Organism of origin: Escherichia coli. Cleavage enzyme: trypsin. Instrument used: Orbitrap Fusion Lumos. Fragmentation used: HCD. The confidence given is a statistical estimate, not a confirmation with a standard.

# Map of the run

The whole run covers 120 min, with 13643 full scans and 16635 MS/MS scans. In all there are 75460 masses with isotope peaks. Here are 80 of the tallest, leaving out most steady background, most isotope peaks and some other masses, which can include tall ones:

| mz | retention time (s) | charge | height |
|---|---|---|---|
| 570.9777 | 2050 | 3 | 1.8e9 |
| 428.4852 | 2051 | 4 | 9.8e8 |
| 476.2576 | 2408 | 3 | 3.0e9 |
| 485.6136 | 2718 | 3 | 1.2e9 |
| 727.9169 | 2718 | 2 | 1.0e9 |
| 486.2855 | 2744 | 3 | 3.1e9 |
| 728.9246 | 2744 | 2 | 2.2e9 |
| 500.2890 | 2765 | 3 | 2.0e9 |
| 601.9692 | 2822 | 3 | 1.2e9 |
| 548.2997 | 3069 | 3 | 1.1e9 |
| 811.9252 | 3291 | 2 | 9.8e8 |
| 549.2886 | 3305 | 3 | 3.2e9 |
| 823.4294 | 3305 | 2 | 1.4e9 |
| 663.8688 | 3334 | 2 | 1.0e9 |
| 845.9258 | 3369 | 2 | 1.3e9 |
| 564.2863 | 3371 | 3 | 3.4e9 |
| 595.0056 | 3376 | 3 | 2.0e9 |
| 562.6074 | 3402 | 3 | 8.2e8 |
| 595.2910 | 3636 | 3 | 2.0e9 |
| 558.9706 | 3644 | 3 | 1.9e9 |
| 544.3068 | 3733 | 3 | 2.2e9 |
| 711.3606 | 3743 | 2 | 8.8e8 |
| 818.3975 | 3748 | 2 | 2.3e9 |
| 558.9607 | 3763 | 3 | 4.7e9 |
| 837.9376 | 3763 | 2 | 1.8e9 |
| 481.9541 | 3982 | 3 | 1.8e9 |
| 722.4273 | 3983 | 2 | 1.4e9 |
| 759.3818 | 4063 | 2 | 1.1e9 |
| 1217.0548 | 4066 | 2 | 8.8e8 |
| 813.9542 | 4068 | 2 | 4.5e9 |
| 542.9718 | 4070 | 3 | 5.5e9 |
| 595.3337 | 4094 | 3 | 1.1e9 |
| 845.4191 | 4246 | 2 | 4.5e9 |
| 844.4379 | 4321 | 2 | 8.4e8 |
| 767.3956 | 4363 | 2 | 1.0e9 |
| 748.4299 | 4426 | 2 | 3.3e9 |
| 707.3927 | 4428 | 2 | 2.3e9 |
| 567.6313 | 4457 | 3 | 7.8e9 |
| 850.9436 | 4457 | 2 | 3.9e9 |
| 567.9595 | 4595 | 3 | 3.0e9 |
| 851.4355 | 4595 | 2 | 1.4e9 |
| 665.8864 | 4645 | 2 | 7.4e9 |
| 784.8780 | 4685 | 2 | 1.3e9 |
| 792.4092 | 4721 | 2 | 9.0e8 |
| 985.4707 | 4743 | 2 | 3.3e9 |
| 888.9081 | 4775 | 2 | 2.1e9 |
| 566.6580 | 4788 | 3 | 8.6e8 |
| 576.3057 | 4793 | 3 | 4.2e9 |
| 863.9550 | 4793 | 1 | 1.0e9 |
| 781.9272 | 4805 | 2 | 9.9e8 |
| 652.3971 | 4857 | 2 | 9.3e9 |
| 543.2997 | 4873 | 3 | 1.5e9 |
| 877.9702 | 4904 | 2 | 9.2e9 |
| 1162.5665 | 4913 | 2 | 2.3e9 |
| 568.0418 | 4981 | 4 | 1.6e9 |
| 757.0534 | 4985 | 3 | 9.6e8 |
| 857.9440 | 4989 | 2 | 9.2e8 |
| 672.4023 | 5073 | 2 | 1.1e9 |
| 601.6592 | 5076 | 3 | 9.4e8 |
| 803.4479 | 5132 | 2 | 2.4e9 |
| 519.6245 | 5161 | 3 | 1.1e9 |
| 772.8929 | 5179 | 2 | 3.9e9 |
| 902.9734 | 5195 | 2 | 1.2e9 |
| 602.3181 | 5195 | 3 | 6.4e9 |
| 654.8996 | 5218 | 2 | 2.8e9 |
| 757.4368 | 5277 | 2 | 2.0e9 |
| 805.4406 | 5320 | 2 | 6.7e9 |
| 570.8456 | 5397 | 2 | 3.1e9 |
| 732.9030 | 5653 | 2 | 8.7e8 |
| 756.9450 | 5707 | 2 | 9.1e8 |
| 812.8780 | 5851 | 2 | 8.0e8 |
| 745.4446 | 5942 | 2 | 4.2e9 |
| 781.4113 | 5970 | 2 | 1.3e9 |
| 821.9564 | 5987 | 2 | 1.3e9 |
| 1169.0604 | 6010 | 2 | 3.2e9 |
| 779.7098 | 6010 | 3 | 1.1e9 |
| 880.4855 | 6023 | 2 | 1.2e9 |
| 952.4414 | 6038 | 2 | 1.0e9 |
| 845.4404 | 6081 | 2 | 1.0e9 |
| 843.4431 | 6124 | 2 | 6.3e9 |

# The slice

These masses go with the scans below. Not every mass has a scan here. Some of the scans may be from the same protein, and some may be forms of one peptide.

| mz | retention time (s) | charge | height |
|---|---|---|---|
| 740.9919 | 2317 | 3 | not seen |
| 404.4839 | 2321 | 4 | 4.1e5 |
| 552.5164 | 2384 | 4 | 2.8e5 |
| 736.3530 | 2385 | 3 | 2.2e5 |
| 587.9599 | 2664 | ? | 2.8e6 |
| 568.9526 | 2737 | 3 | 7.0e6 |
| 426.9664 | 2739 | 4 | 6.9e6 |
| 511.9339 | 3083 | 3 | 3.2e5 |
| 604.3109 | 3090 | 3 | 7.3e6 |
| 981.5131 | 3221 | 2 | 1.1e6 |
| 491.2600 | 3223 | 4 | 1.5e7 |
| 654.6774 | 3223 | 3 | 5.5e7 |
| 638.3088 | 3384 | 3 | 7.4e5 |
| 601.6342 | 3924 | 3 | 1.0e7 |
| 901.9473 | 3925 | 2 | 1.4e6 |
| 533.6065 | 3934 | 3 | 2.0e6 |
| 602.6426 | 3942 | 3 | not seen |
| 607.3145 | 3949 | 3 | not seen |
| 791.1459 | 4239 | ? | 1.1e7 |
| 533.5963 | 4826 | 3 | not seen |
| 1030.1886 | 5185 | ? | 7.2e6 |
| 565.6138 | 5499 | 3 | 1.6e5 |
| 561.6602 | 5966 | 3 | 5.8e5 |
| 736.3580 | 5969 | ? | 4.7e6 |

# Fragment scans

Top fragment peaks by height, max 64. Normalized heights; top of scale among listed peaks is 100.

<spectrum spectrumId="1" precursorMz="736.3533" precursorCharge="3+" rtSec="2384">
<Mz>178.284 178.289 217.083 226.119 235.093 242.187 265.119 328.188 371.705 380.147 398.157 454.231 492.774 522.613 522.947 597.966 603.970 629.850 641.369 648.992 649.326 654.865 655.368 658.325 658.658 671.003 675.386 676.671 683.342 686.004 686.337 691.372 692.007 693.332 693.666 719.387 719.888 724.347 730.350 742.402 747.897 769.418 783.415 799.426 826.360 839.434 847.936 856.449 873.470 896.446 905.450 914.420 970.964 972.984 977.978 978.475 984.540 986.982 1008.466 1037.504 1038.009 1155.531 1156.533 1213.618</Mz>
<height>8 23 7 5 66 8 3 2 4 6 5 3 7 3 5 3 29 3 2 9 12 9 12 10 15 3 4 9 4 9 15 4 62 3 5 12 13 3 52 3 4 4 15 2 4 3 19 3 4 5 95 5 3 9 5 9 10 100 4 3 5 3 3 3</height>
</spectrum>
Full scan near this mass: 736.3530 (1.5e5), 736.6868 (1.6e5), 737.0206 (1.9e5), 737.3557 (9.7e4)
Annotated peaks: 235.093 [y2 +TD], 398.157 [y3 +Y], 655.368 [b5], 328.188 [b5(2+)], 742.402 [b6 +S], 371.705 [b6(2+)], 799.426 [b7 +G], 856.449 [b8 +G], 984.540 [b9 +K], 492.774 [b9(2+)], 654.865 [b12(2+) +PQV], 719.387 [b13(2+) +E], 747.897 [b14(2+) +G], 783.415 [b15(2+) +A], 847.936 [b16(2+) +E], 905.450 [b17(2+) +D], 986.982 [b18(2+) +Y], 1037.504 [b19(2+) +T], 217.083 [y2-H2O], 380.147 [y3-H2O], 896.446 [b17-H2O(2+)], 977.978 [b18-H2O(2+)], 978.475 [b18-NH3(2+)], 730.350 [p-H2O(3+)], 226.119 [int. PQ], 265.119 [int. YT], 454.231 [int. PQVE], 719.888 [b13(2+) isotope], 1038.009 [b19(2+) isotope]
Proposed peptide: RFHTLSGGKPQVEGAEDYTD 99%

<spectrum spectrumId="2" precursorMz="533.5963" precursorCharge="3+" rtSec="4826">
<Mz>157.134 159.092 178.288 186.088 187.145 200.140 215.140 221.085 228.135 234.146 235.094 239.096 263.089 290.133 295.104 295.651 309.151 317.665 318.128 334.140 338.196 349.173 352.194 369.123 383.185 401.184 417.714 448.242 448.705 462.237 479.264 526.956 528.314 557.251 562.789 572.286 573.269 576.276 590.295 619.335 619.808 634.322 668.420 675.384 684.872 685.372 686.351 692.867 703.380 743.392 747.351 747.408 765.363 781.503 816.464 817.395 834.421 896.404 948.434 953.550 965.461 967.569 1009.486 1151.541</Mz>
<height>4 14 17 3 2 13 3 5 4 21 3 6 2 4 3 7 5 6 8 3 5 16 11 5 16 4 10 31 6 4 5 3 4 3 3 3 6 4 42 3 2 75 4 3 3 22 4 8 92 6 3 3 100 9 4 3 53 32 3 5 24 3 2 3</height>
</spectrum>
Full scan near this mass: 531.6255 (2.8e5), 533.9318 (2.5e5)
Annotated peaks: 234.146 [y2 +SK], 349.173 [y3 +D], 448.242 [y4 +V], 634.322 [y5 +W], 317.665 [y5(2+)], 765.363 [y6 +M], 383.185 [y6(2+)], 896.404 [y7 +M], 448.705 [y7(2+)], 1009.486 [y8 +L], 462.237 [b4], 590.295 [b5 +Q], 295.651 [b5(2+)], 703.380 [b6 +L], 352.194 [b6(2+)], 834.421 [b7 +M], 417.714 [b7(2+)], 965.461 [b8 +M], 1151.541 [b9 +W], 576.276 [b9(2+)], 309.151 [y5-NH3(2+)], 747.351 [y6-H2O], 572.286 [b5-H2O], 573.269 [b5-NH3], 685.372 [b6-H2O], 686.351 [b6-NH3], 817.395 [b7-NH3], 948.434 [b8-NH3], 675.384 [a6], 235.094 [int. MM-CO], 263.089 [int. MM], 290.133 [int. MW-CO], 318.128 [int. MW], 334.140 [int. GFE], 401.184 [int. WVD], 159.092 [imm(W)]
Proposed peptide: KGFEQLMMWVDSK 99%

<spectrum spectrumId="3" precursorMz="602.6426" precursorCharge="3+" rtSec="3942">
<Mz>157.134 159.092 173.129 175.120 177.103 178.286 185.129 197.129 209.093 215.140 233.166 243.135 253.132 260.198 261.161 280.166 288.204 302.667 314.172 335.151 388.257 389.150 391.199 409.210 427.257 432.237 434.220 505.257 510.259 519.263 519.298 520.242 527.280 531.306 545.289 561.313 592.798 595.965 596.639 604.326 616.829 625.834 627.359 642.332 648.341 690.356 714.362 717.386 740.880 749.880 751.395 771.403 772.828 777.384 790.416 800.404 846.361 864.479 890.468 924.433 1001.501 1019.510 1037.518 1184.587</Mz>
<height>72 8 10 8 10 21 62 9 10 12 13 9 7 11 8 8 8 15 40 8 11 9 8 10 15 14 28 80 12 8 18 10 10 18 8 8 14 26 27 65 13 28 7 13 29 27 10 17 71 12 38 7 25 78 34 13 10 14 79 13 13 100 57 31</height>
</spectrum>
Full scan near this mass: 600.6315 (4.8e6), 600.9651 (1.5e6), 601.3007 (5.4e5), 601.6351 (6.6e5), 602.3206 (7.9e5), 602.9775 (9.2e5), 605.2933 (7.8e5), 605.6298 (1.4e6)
Annotated peaks: 175.120 [y1 +R], 335.151 [y2 +C(+57.02)], 434.220 [y3 +V], 505.257 [y4 +A], 253.132 [y4(2+)], 604.326 [y5 +V], 302.667 [y5(2+)], 751.395 [y6 +F], 864.479 [y7 +L], 561.313 [y9(2+) +EK], 625.834 [y10(2+) +E], 690.356 [y11(2+) +E], 740.880 [y12(2+) +T], 790.416 [y13(2+) +V], 527.280 [y13(3+)], 616.829 [y10-H2O(2+)], 209.093 [b2-H2O], 409.210 [b4-H2O], 924.433 [b8-H2O], 1037.518 [b9-H2O], 519.263 [b9-H2O(2+)], 1184.587 [b10-H2O], 592.798 [b10-H2O(2+)], 642.332 [b11-H2O(2+)], 596.639 [p-H2O(3+)], 197.129 [int. PV], 233.166 [int. LF-CO], 261.161 [int. LF]
Proposed peptide: EPVTEEEKLFVAVC(+57.02)R 99%

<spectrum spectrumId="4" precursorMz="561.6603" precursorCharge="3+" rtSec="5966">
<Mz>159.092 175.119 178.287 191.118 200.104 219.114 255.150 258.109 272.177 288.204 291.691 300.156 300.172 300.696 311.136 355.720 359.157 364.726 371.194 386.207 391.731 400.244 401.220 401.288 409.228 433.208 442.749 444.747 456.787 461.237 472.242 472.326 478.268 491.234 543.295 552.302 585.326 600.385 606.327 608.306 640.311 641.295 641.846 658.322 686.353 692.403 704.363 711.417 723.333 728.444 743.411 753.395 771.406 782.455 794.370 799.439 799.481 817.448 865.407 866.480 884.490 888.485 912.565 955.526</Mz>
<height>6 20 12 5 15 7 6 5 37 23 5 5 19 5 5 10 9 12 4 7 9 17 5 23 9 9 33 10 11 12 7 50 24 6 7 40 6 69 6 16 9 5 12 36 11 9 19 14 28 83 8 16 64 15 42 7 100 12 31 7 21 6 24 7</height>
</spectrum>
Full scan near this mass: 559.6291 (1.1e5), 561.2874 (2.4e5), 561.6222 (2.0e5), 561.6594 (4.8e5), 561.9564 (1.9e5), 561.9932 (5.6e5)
Annotated peaks: 175.119 [y1 +R], 288.204 [y2 +L], 401.288 [y3 +L], 472.326 [y4 +A], 600.385 [y5 +Q], 300.696 [y5(2+)], 728.444 [y6 +Q], 364.726 [y6(2+)], 799.481 [y7 +A], 400.244 [y7(2+)], 912.565 [y8 +L], 456.787 [y8(2+)], 692.403 [y13(2+)], 300.172 [b2 +WI], 401.220 [b3 +T], 543.295 [b5 +AA], 658.322 [b6 +D], 771.406 [b7 +I], 884.490 [b8 +L], 955.526 [b9 +A], 711.417 [y6-NH3], 782.455 [y7-NH3], 391.731 [y7-NH3(2+)], 640.311 [b6-H2O], 753.395 [b7-H2O], 866.480 [b8-H2O], 272.177 [a2], 743.411 [a7], 200.104 [int. AQ], 258.109 [int. AAD], 300.156 [int. ADI], 359.157 [int. TAAD], 371.194 [int. AADI], 159.092 [imm(W)]
Proposed peptide: WITAADILAQQALLR 99%

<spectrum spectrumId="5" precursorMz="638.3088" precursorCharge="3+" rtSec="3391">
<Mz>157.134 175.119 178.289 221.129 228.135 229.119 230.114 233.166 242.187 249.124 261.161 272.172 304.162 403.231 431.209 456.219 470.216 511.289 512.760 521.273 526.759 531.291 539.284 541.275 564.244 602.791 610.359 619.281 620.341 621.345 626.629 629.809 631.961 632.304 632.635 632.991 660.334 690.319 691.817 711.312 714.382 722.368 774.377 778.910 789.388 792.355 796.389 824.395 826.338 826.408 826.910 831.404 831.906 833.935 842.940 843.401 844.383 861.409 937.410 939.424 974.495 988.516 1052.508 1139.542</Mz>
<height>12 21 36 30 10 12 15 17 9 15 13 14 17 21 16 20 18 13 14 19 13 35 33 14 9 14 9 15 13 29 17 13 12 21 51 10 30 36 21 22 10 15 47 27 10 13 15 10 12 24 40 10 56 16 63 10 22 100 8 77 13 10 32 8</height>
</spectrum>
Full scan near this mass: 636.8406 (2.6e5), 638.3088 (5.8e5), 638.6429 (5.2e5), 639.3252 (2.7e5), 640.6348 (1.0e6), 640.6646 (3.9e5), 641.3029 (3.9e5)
Annotated peaks: 175.119 [y1 +R], 304.162 [y2 +E], 403.231 [y3 +V], 531.291 [y4 +Q], 660.334 [y5 +E], 774.377 [y6 +N], 861.409 [y7 +S], 431.209 [y7(2+)], 974.495 [y8 +L], 229.119 [b2 +ID], 792.355 [b7], 939.424 [b8 +F], 470.216 [b8(2+)], 1052.508 [b9 +L], 526.759 [b9(2+)], 1139.542 [b10 +S], 691.817 [b12(2+) +NE], 843.401 [y7-H2O], 844.383 [y7-NH3], 632.304 [p-H2O(3+)], 632.635 [p-NH3(3+)], 228.135 [int. QV], 233.166 [int. FL-CO], 261.161 [int. FL], 564.244 [int. PHAEE], 711.312 [int. PHAEEF]
Proposed peptide: IDPHAEEFLSNEQVER 99%

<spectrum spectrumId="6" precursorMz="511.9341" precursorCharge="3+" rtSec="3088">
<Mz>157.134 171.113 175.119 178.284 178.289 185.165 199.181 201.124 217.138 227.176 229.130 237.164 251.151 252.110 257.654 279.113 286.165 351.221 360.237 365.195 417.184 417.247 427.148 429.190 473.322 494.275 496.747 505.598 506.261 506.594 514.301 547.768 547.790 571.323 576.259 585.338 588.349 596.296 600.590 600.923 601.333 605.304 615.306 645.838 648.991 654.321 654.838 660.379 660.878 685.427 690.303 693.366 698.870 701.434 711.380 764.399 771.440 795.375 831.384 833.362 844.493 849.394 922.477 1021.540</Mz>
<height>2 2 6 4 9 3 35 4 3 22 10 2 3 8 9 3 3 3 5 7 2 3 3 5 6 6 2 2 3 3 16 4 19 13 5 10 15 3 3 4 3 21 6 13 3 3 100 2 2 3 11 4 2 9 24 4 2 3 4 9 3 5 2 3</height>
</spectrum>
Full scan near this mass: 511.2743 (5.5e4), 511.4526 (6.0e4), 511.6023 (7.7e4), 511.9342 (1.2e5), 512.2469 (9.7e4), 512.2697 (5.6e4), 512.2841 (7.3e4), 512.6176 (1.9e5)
Annotated peaks: 175.119 [y1 +R], 360.237 [y3 +GK], 473.322 [y4 +L], 237.164 [y4(2+)], 588.349 [y5 +D], 701.434 [y6 +L], 351.221 [y6(2+)], 844.493 [y7 +E(+14.02)], 698.870 [y12(2+)], 429.190 [b4], 576.259 [b5 +F], 690.303 [b6 +N], 833.362 [b7 +E(+14.02)], 417.184 [b7(2+)], 571.323 [y5-NH3], 286.165 [y5-NH3(2+)], 506.261 [p-NH3(3+)], 506.594 [p-NH3(3+) isotope]
Proposed peptide: HGYAFNE(+14.02)LDLGKR 90%

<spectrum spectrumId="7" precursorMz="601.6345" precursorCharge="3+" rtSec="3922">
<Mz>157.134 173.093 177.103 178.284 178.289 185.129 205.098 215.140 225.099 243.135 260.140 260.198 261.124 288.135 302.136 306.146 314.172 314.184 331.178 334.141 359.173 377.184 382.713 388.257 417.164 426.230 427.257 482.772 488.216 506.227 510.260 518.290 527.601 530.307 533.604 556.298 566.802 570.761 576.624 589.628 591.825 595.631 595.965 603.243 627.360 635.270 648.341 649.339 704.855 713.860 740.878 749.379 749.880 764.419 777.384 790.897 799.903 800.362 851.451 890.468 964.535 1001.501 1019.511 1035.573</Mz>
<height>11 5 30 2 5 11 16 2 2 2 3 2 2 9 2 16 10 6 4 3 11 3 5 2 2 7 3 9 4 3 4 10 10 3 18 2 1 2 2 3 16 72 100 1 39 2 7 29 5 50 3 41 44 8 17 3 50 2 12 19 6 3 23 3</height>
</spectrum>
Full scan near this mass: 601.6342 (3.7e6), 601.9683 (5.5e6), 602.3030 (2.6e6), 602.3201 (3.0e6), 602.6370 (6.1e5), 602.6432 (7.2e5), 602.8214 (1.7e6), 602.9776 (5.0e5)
Annotated peaks: 530.307 [y6], 627.360 [y7 +P], 314.184 [y7(2+)], 764.419 [y8 +H], 382.713 [y8(2+)], 851.451 [y9 +S], 426.230 [y9(2+)], 964.535 [y10 +L], 482.772 [y10(2+)], 1035.573 [y11 +A], 518.290 [y11(2+)], 591.825 [y12(2+) +F], 649.339 [y13(2+) +D], 713.860 [y14(2+) +E], 749.379 [y15(2+) +A], 799.903 [y16(2+) +T], 533.604 [y16(3+)], 205.098 [b2 +GF], 306.146 [b3 +T], 377.184 [b4 +A], 506.227 [b5 +E], 704.855 [y14-H2O(2+)], 790.897 [y16-H2O(2+)], 288.135 [b3-H2O], 359.173 [b4-H2O], 488.216 [b5-H2O], 603.243 [b6-H2O], 177.103 [a2], 595.631 [p-H2O(3+)], 595.965 [p-NH3(3+)], 157.134 [int. AL-CO], 173.093 [int. TA], 185.129 [int. AL], 225.099 [int. SH], 302.136 [int. TAE], 334.141 [int. DFA], 417.164 [int. TAED], 749.880 [y15(2+) isotope]
Proposed peptide: GFTAEDFALSHPGGALGR 99%

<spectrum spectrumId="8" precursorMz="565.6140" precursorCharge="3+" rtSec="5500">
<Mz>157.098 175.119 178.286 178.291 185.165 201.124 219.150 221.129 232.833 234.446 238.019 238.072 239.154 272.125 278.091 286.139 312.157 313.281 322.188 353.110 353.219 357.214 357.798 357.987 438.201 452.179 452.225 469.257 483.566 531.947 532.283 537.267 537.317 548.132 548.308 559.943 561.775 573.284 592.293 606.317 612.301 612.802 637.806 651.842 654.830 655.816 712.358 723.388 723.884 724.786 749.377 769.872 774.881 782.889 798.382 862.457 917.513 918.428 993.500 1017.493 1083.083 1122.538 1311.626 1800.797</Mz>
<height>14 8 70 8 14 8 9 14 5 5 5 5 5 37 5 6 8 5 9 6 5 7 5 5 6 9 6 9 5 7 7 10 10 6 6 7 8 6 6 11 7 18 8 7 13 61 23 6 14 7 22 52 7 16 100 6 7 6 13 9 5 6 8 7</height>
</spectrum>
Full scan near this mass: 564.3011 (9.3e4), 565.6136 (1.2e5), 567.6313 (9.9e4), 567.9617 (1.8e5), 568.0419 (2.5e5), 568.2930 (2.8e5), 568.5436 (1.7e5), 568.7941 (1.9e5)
Annotated peaks: 175.119 [y1 +R], 322.188 [y2 +F], 469.257 [y3 +F], 606.317 [y4 +H], 749.377 [y5 +E(+14.02)], 862.457 [y6 +I], 993.500 [y7 +M], 1122.538 [y8 +E], 561.775 [y8(2+)], 612.301 [y9(2+) +T], 655.816 [y10(2+) +S], 712.358 [y11(2+) +L], 769.872 [y12(2+) +D], 798.382 [y13(2+) +G], 157.098 [b2 +VG], 272.125 [b3 +D], 573.284 [b6 +LST], 559.943 [p-NH3(3+)], 201.124 [int. LS], 286.139 [int. GDL]
Proposed peptide: VGDLSTEMIE(+14.02)HFFR 90%

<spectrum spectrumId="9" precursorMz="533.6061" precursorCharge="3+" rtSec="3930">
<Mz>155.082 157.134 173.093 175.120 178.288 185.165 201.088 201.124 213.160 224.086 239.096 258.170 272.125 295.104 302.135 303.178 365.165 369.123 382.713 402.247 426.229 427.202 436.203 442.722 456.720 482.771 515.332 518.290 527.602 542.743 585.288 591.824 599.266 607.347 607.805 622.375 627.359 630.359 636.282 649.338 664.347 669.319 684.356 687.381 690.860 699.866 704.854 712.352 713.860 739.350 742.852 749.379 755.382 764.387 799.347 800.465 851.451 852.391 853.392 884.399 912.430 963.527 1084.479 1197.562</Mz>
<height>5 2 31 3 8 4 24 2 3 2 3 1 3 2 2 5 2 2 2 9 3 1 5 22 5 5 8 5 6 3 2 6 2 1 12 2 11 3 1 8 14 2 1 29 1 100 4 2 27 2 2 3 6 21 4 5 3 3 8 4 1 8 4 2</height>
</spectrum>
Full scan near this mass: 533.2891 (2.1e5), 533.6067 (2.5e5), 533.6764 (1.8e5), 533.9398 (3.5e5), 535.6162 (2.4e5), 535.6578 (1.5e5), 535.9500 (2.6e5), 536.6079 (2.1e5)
Compared with scan 7, the neutral mass is about 204.09 Da lighter. The peaks in common include scan 7's y9, y9(2+), y10(2+), y11(2+), y12(2+), y13(2+), y14(2+) and y15(2+). Moved by the same mass: that scan's b4 to 173.093 (b2 here), b5 to 302.135 (b3 here).
Annotated peaks: 175.120 [y1 +R], 627.359 [y7], 382.713 [y8(2+) +H], 851.451 [y9 +S], 426.229 [y9(2+)], 482.771 [y10(2+) +L], 518.290 [y11(2+) +A], 591.824 [y12(2+) +F], 649.338 [y13(2+) +D], 713.860 [y14(2+) +E], 749.379 [y15(2+) +A], 173.093 [b2 +TA], 302.135 [b3 +E], 704.854 [y14-H2O(2+)], 155.082 [b2-H2O], 527.602 [p-H2O(3+)]
Proposed peptide: TAEDFALSHPGGALGR 95%

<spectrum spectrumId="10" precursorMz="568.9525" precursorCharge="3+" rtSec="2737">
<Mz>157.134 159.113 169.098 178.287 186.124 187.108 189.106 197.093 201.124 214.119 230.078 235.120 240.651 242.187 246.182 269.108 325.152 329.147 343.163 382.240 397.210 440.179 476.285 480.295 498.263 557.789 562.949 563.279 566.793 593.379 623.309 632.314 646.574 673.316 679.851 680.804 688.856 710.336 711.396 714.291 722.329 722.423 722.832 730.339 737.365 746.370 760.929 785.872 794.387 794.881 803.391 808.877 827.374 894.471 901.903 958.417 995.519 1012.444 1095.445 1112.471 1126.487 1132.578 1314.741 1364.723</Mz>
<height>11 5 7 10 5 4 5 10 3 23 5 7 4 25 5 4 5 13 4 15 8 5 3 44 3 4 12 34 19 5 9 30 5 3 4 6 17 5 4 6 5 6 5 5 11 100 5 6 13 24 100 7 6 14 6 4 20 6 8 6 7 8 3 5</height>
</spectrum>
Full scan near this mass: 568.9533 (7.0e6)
Annotated peaks: 246.182 [y2 +VK], 480.295 [y4 +PH], 240.651 [y4(2+)], 593.379 [y5 +I], 722.423 [y6 +E], 894.471 [y8 +GD], 995.519 [y9 +T], 498.263 [y9(2+)], 1132.578 [y10 +H], 566.793 [y10(2+)], 632.314 [y11(2+) +M], 688.856 [y12(2+) +I], 746.370 [y13(2+) +D], 803.391 [y14(2+) +N], 214.119 [b2 +VN], 329.147 [b3 +D], 710.336 [b6 +IMH], 1112.471 [b10], 730.339 [b13(2+) +IPH], 557.789 [y10-H2O(2+)], 623.309 [y11-H2O(2+)], 679.851 [y12-H2O(2+)], 737.365 [y13-H2O(2+)], 794.387 [y14-H2O(2+)], 794.881 [y14-NH3(2+)], 197.093 [b2-NH3], 1095.445 [b10-NH3], 186.124 [a2], 562.949 [p-H2O(3+)], 563.279 [p-NH3(3+)], 230.078 [int. ND], 235.120 [int. PH], 269.108 [int. MH], 343.163 [int. NDI]
Proposed peptide: VNDIMHTGDEIPHVK 99%

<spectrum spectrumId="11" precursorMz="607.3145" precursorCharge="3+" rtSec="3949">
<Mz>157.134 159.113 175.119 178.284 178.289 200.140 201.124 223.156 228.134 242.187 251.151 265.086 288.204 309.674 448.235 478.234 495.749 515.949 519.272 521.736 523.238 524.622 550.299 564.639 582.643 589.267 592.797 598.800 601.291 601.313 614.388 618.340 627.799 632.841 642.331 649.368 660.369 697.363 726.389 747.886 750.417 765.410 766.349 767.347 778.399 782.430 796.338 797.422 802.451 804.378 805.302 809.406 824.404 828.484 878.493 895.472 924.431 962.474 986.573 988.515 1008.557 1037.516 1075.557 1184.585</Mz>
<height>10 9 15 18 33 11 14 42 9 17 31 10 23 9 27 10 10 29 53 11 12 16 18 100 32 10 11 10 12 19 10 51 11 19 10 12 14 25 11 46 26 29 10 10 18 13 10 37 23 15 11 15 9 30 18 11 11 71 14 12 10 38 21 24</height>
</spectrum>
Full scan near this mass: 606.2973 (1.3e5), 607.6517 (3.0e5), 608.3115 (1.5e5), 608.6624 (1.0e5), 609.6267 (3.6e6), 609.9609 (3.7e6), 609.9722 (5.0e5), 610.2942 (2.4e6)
Relative to scan 3, the neutral mass is about 14.02 Da heavier. Recurring here: scan 3's y1. Moved by the same mass, divided by the ion's charge: scan 3's y3 to 448.235, y4 to 519.272, y5 to 618.340, y5(2+) to 309.674, y6 to 765.410.
Annotated peaks: 175.119 [y1 +R], 448.235 [y3 +VC(+71.04)], 519.272 [y4 +A], 618.340 [y5 +V], 309.674 [y5(2+)], 765.410 [y6 +F], 878.493 [y7 +L], 632.841 [y10(2+) +EEK], 697.363 [y11(2+) +E], 747.886 [y12(2+) +T], 797.422 [y13(2+) +V], 796.338 [b7-H2O], 924.431 [b8-H2O], 1037.516 [b9-H2O], 1184.585 [b10-H2O], 592.797 [b10-H2O(2+)], 642.331 [b11-H2O(2+)], 601.313 [p-H2O(3+)]
Proposed peptide: EPVTEEEKLFVAVC(+71.04)R 75%

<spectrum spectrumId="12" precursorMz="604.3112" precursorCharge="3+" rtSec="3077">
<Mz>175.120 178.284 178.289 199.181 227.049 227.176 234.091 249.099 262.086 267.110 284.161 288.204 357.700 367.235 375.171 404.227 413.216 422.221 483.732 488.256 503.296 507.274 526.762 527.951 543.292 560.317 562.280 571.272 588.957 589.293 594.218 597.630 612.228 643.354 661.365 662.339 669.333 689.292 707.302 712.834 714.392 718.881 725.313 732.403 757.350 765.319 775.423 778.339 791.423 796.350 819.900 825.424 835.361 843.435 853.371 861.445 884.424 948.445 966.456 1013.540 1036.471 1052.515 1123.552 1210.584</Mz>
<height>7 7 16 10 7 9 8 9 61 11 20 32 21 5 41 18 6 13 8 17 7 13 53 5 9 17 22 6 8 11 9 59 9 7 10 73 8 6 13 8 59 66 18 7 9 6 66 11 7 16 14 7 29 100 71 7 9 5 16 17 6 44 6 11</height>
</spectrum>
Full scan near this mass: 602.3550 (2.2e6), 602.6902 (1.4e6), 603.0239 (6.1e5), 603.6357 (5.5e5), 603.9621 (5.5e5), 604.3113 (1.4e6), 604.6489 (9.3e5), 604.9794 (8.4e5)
Annotated peaks: 175.120 [y1 +R], 288.204 [y2 +L], 669.333 [y5 +HED], 884.424 [y7 +SQ], 1052.515 [y9 +PA], 526.762 [y9(2+)], 1123.552 [y10 +A], 562.280 [y10(2+)], 1210.584 [y11 +S], 662.339 [y12(2+) +L], 718.881 [y13(2+) +I], 775.423 [y14(2+) +I], 262.086 [b2 +TC(+57.02)], 375.171 [b3 +I], 488.256 [b4 +I], 234.091 [a2], 199.181 [int. II-CO], 227.176 [int. II], 249.099 [int. HE-H2O], 267.110 [int. HE]
Proposed peptide: TC(+57.02)IILSAPASQHEDLR 99%

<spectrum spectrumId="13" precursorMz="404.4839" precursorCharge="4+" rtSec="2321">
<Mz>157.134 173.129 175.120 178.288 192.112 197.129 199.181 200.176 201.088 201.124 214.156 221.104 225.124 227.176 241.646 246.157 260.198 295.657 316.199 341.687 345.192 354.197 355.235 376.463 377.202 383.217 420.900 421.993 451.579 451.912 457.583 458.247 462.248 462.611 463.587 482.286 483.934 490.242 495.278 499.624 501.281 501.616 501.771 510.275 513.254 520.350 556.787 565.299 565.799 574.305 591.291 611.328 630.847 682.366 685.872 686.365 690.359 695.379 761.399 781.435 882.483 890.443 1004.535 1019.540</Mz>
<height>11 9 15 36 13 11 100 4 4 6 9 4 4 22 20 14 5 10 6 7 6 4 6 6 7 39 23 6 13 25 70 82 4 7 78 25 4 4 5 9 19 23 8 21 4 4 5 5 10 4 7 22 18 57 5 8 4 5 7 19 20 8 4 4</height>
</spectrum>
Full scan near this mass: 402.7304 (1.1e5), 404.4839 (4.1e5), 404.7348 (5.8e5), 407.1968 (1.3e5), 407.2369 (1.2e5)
Annotated peaks: 175.120 [y1 +R], 246.157 [y2 +A], 383.217 [y3 +H], 192.112 [y3(2+)], 482.286 [y4 +V], 241.646 [y4(2+)], 611.328 [y5 +E], 682.366 [y6 +A], 341.687 [y6(2+)], 781.435 [y7 +V], 882.483 [y8 +T], 1019.540 [y9 +H], 510.275 [y9(2+)], 574.305 [y10(2+) +Q], 630.847 [y11(2+) +I], 420.900 [y11(3+)], 463.587 [y12(3+) +Q], 501.281 [y13(3+) +I], 227.176 [b2 +LI], 355.235 [b3 +Q], 565.299 [y10-H2O(2+)], 685.872 [y12-H2O(2+)], 686.365 [y12-NH3(2+)], 199.181 [a2], 173.129 [int. TV-CO], 201.088 [int. AE], 201.124 [int. TV], 501.616 [y13(3+) isotope]
Proposed peptide: LIQIQHTVAEVHAR 99%

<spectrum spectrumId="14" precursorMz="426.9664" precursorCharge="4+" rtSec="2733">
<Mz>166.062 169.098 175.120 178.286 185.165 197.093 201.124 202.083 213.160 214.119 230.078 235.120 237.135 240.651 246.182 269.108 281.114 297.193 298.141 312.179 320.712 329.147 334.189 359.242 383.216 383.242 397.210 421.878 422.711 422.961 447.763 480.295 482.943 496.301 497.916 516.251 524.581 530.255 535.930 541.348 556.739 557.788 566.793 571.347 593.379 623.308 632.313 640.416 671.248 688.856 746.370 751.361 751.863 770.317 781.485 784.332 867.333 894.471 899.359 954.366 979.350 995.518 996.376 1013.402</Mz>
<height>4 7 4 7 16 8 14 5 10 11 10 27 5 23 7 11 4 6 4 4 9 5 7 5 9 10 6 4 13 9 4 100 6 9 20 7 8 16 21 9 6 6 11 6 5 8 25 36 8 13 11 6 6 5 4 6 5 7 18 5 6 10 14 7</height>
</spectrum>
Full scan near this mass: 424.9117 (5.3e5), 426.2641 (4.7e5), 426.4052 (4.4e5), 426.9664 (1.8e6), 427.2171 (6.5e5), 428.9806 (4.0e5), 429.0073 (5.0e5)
Same neutral mass as scan 10, in a different charge state and at about the same time. Shared peaks include that scan's y4(2+), y5, y8, y9, y10(2+), y11(2+), y12(2+) and y13(2+).
Annotated peaks: 246.182 [y2 +VK], 383.242 [y3 +H], 480.295 [y4 +P], 240.651 [y4(2+)], 593.379 [y5 +I], 297.193 [y5(2+)], 894.471 [y8 +GDE], 995.518 [y9 +T], 566.793 [y10(2+) +H], 632.313 [y11(2+) +M], 421.878 [y11(3+)], 688.856 [y12(2+) +I], 746.370 [y13(2+) +D], 497.916 [y13(3+)], 535.930 [y14(3+) +N], 214.119 [b2 +VN], 329.147 [b3 +D], 556.739 [b10(2+)], 557.788 [y10-H2O(2+)], 623.308 [y11-H2O(2+)], 197.093 [b2-NH3], 422.711 [p-NH3(4+)], 202.083 [int. ND-CO], 230.078 [int. ND], 235.120 [int. PH], 237.135 [int. HV], 269.108 [int. MH], 334.189 [int. PHV], 422.961 [p-NH3(4+) isotope]
Proposed peptide: VNDIMHTGDEIPHVK 99%

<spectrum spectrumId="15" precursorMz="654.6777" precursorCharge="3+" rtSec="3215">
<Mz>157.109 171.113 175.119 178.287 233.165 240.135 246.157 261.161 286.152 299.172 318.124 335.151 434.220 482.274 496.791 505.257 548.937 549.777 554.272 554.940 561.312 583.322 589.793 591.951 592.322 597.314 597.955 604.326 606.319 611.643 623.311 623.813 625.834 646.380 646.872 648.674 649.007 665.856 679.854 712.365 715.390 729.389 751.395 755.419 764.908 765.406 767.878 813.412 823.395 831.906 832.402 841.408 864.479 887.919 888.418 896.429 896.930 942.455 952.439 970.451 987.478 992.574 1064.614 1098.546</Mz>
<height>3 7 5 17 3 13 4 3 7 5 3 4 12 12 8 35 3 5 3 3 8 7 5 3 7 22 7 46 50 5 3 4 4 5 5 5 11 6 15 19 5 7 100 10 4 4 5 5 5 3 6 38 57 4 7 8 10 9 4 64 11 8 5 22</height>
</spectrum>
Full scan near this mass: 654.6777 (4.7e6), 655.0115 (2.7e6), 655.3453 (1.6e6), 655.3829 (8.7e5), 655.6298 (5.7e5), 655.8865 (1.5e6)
Relative to scan 3, this peptide measures about 156.11 Da heavier. Shared peaks include that scan's y2, y3, y4, y5, y6, y7, y9(2+) and y10(2+).
Annotated peaks: 175.119 [y1 +R], 335.151 [y2 +C(+57.02)], 434.220 [y3 +V], 505.257 [y4 +A], 604.326 [y5 +V], 751.395 [y6 +F], 864.479 [y7 +L], 992.574 [y8 +K], 496.791 [y8(2+)], 561.312 [y9(2+) +E], 625.834 [y10(2+) +E], 286.152 [b2 +RE], 482.274 [b4 +PV], 583.322 [b5 +T], 712.365 [b6 +E], 841.408 [b7 +E], 970.451 [b8 +E], 1098.546 [b9 +K], 549.777 [b9(2+)], 606.319 [b10(2+) +L], 679.854 [b11(2+) +F], 729.389 [b12(2+) +V], 764.908 [b13(2+) +A], 157.109 [y1-H2O], 318.124 [y2-NH3], 823.395 [b7-H2O], 952.439 [b8-H2O], 597.314 [b10-H2O(2+)], 813.412 [a7], 942.455 [a8], 648.674 [p-H2O(3+)], 649.007 [p-NH3(3+)], 171.113 [int. VA], 233.165 [int. LF-CO], 261.161 [int. LF], 765.406 [b13(2+) isotope]
Proposed peptide: REPVTEEEKLFVAVC(+57.02)R 99%

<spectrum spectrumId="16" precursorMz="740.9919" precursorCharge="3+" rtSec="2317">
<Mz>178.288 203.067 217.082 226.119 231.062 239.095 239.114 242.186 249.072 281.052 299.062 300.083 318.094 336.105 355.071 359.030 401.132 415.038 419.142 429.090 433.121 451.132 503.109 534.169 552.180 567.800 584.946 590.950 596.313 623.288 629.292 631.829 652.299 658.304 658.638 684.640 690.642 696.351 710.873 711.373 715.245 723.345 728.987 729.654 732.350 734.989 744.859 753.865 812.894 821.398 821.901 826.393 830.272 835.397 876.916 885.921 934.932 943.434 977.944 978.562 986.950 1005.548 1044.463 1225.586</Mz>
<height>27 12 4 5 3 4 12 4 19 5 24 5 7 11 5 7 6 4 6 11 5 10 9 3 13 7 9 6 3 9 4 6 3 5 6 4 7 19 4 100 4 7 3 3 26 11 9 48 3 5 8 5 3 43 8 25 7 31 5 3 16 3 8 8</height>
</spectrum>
Annotated peaks: 249.072 [y2 +DD], 336.105 [y3 +S], 451.132 [y4 +D], 552.180 [y5 +T], 715.245 [y6 +Y], 830.272 [y7 +D], 239.114 [b2 +HT], 1005.548 [b10], 567.800 [b11(2+) +E], 596.313 [b12(2+) +G], 631.829 [b13(2+) +A], 696.351 [b14(2+) +E], 753.865 [b15(2+) +D], 835.397 [b16(2+) +Y], 885.921 [b17(2+) +T], 943.434 [b18(2+) +D], 986.950 [b19(2+) +S], 1044.463 [b20(2+) +D], 231.062 [y2-H2O], 318.094 [y3-H2O], 433.121 [y4-H2O], 534.169 [y5-H2O], 744.859 [b15-H2O(2+)], 826.393 [b16-H2O(2+)], 876.916 [b17-H2O(2+)], 977.944 [b19-H2O(2+)], 734.989 [p-H2O(3+)], 203.067 [int. DS], 217.082 [int. TD], 226.119 [int. PQ], 419.142 [int. TDSD]
Proposed peptide: HTLSGGKPQVEGAEDYTDSDD 99%

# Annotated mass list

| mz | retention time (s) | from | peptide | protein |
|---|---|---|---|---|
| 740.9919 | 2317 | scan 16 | HTLSGGKPQVEGAEDYTDSDD | maoP |
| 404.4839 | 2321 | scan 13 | LIQIQHTVAEVHAR | dosC |
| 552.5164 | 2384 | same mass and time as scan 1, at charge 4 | RFHTLSGGKPQVEGAEDYTD | maoP |
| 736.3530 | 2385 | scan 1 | RFHTLSGGKPQVEGAEDYTD | maoP |
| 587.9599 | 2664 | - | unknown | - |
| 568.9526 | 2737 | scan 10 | VNDIMHTGDEIPHVK | kdsD |
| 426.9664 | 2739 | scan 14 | VNDIMHTGDEIPHVK | kdsD |
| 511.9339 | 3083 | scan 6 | HGYAFNE(+14.02)LDLGKR | maoP |
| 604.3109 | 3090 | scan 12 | TC(+57.02)IILSAPASQHEDLR | patZ |
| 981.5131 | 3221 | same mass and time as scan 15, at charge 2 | REPVTEEEKLFVAVC(+57.02)R | maoP |
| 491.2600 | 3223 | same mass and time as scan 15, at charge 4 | REPVTEEEKLFVAVC(+57.02)R | maoP |
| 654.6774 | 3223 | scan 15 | REPVTEEEKLFVAVC(+57.02)R | maoP |
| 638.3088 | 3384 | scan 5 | IDPHAEEFLSNEQVER | dosC |
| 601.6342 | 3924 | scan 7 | GFTAEDFALSHPGGALGR | kdsD |
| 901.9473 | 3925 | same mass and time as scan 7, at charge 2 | GFTAEDFALSHPGGALGR | kdsD |
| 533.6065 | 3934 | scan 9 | TAEDFALSHPGGALGR | kdsD |
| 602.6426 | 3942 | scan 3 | EPVTEEEKLFVAVC(+57.02)R | maoP |
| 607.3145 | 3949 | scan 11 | EPVTEEEKLFVAVC(+71.04)R (uncertain) | maoP, if the peptide is right |
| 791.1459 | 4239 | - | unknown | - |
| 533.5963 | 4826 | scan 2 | KGFEQLMMWVDSK | sbmC |
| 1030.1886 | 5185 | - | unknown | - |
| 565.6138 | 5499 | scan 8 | VGDLSTEMIE(+14.02)HFFR | hisB |
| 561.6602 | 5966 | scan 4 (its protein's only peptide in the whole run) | WITAADILAQQALLR | radD (rests on one peptide) |
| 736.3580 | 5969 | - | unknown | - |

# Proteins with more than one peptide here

- Scans 1, 3, 6, 15 and 16: 5 peptides of Macrodomain Ori protein (maoP, P0ADN4). These scans cover residues 38-65 and 90-112 of its 112 residues. Scan 11 may belong here too.
- Scans 5 and 13: 2 peptides of Diguanylate cyclase DosC (dosC, P0AA90). These scans cover residues 48-63 and 87-100 of its 460 residues.
- Scans 7, 9, 10 and 14: 3 peptides of Arabinose 5-phosphate isomerase KdsD (kdsD, P45395). These scans cover residues 183-200 and 206-220 of its 328 residues.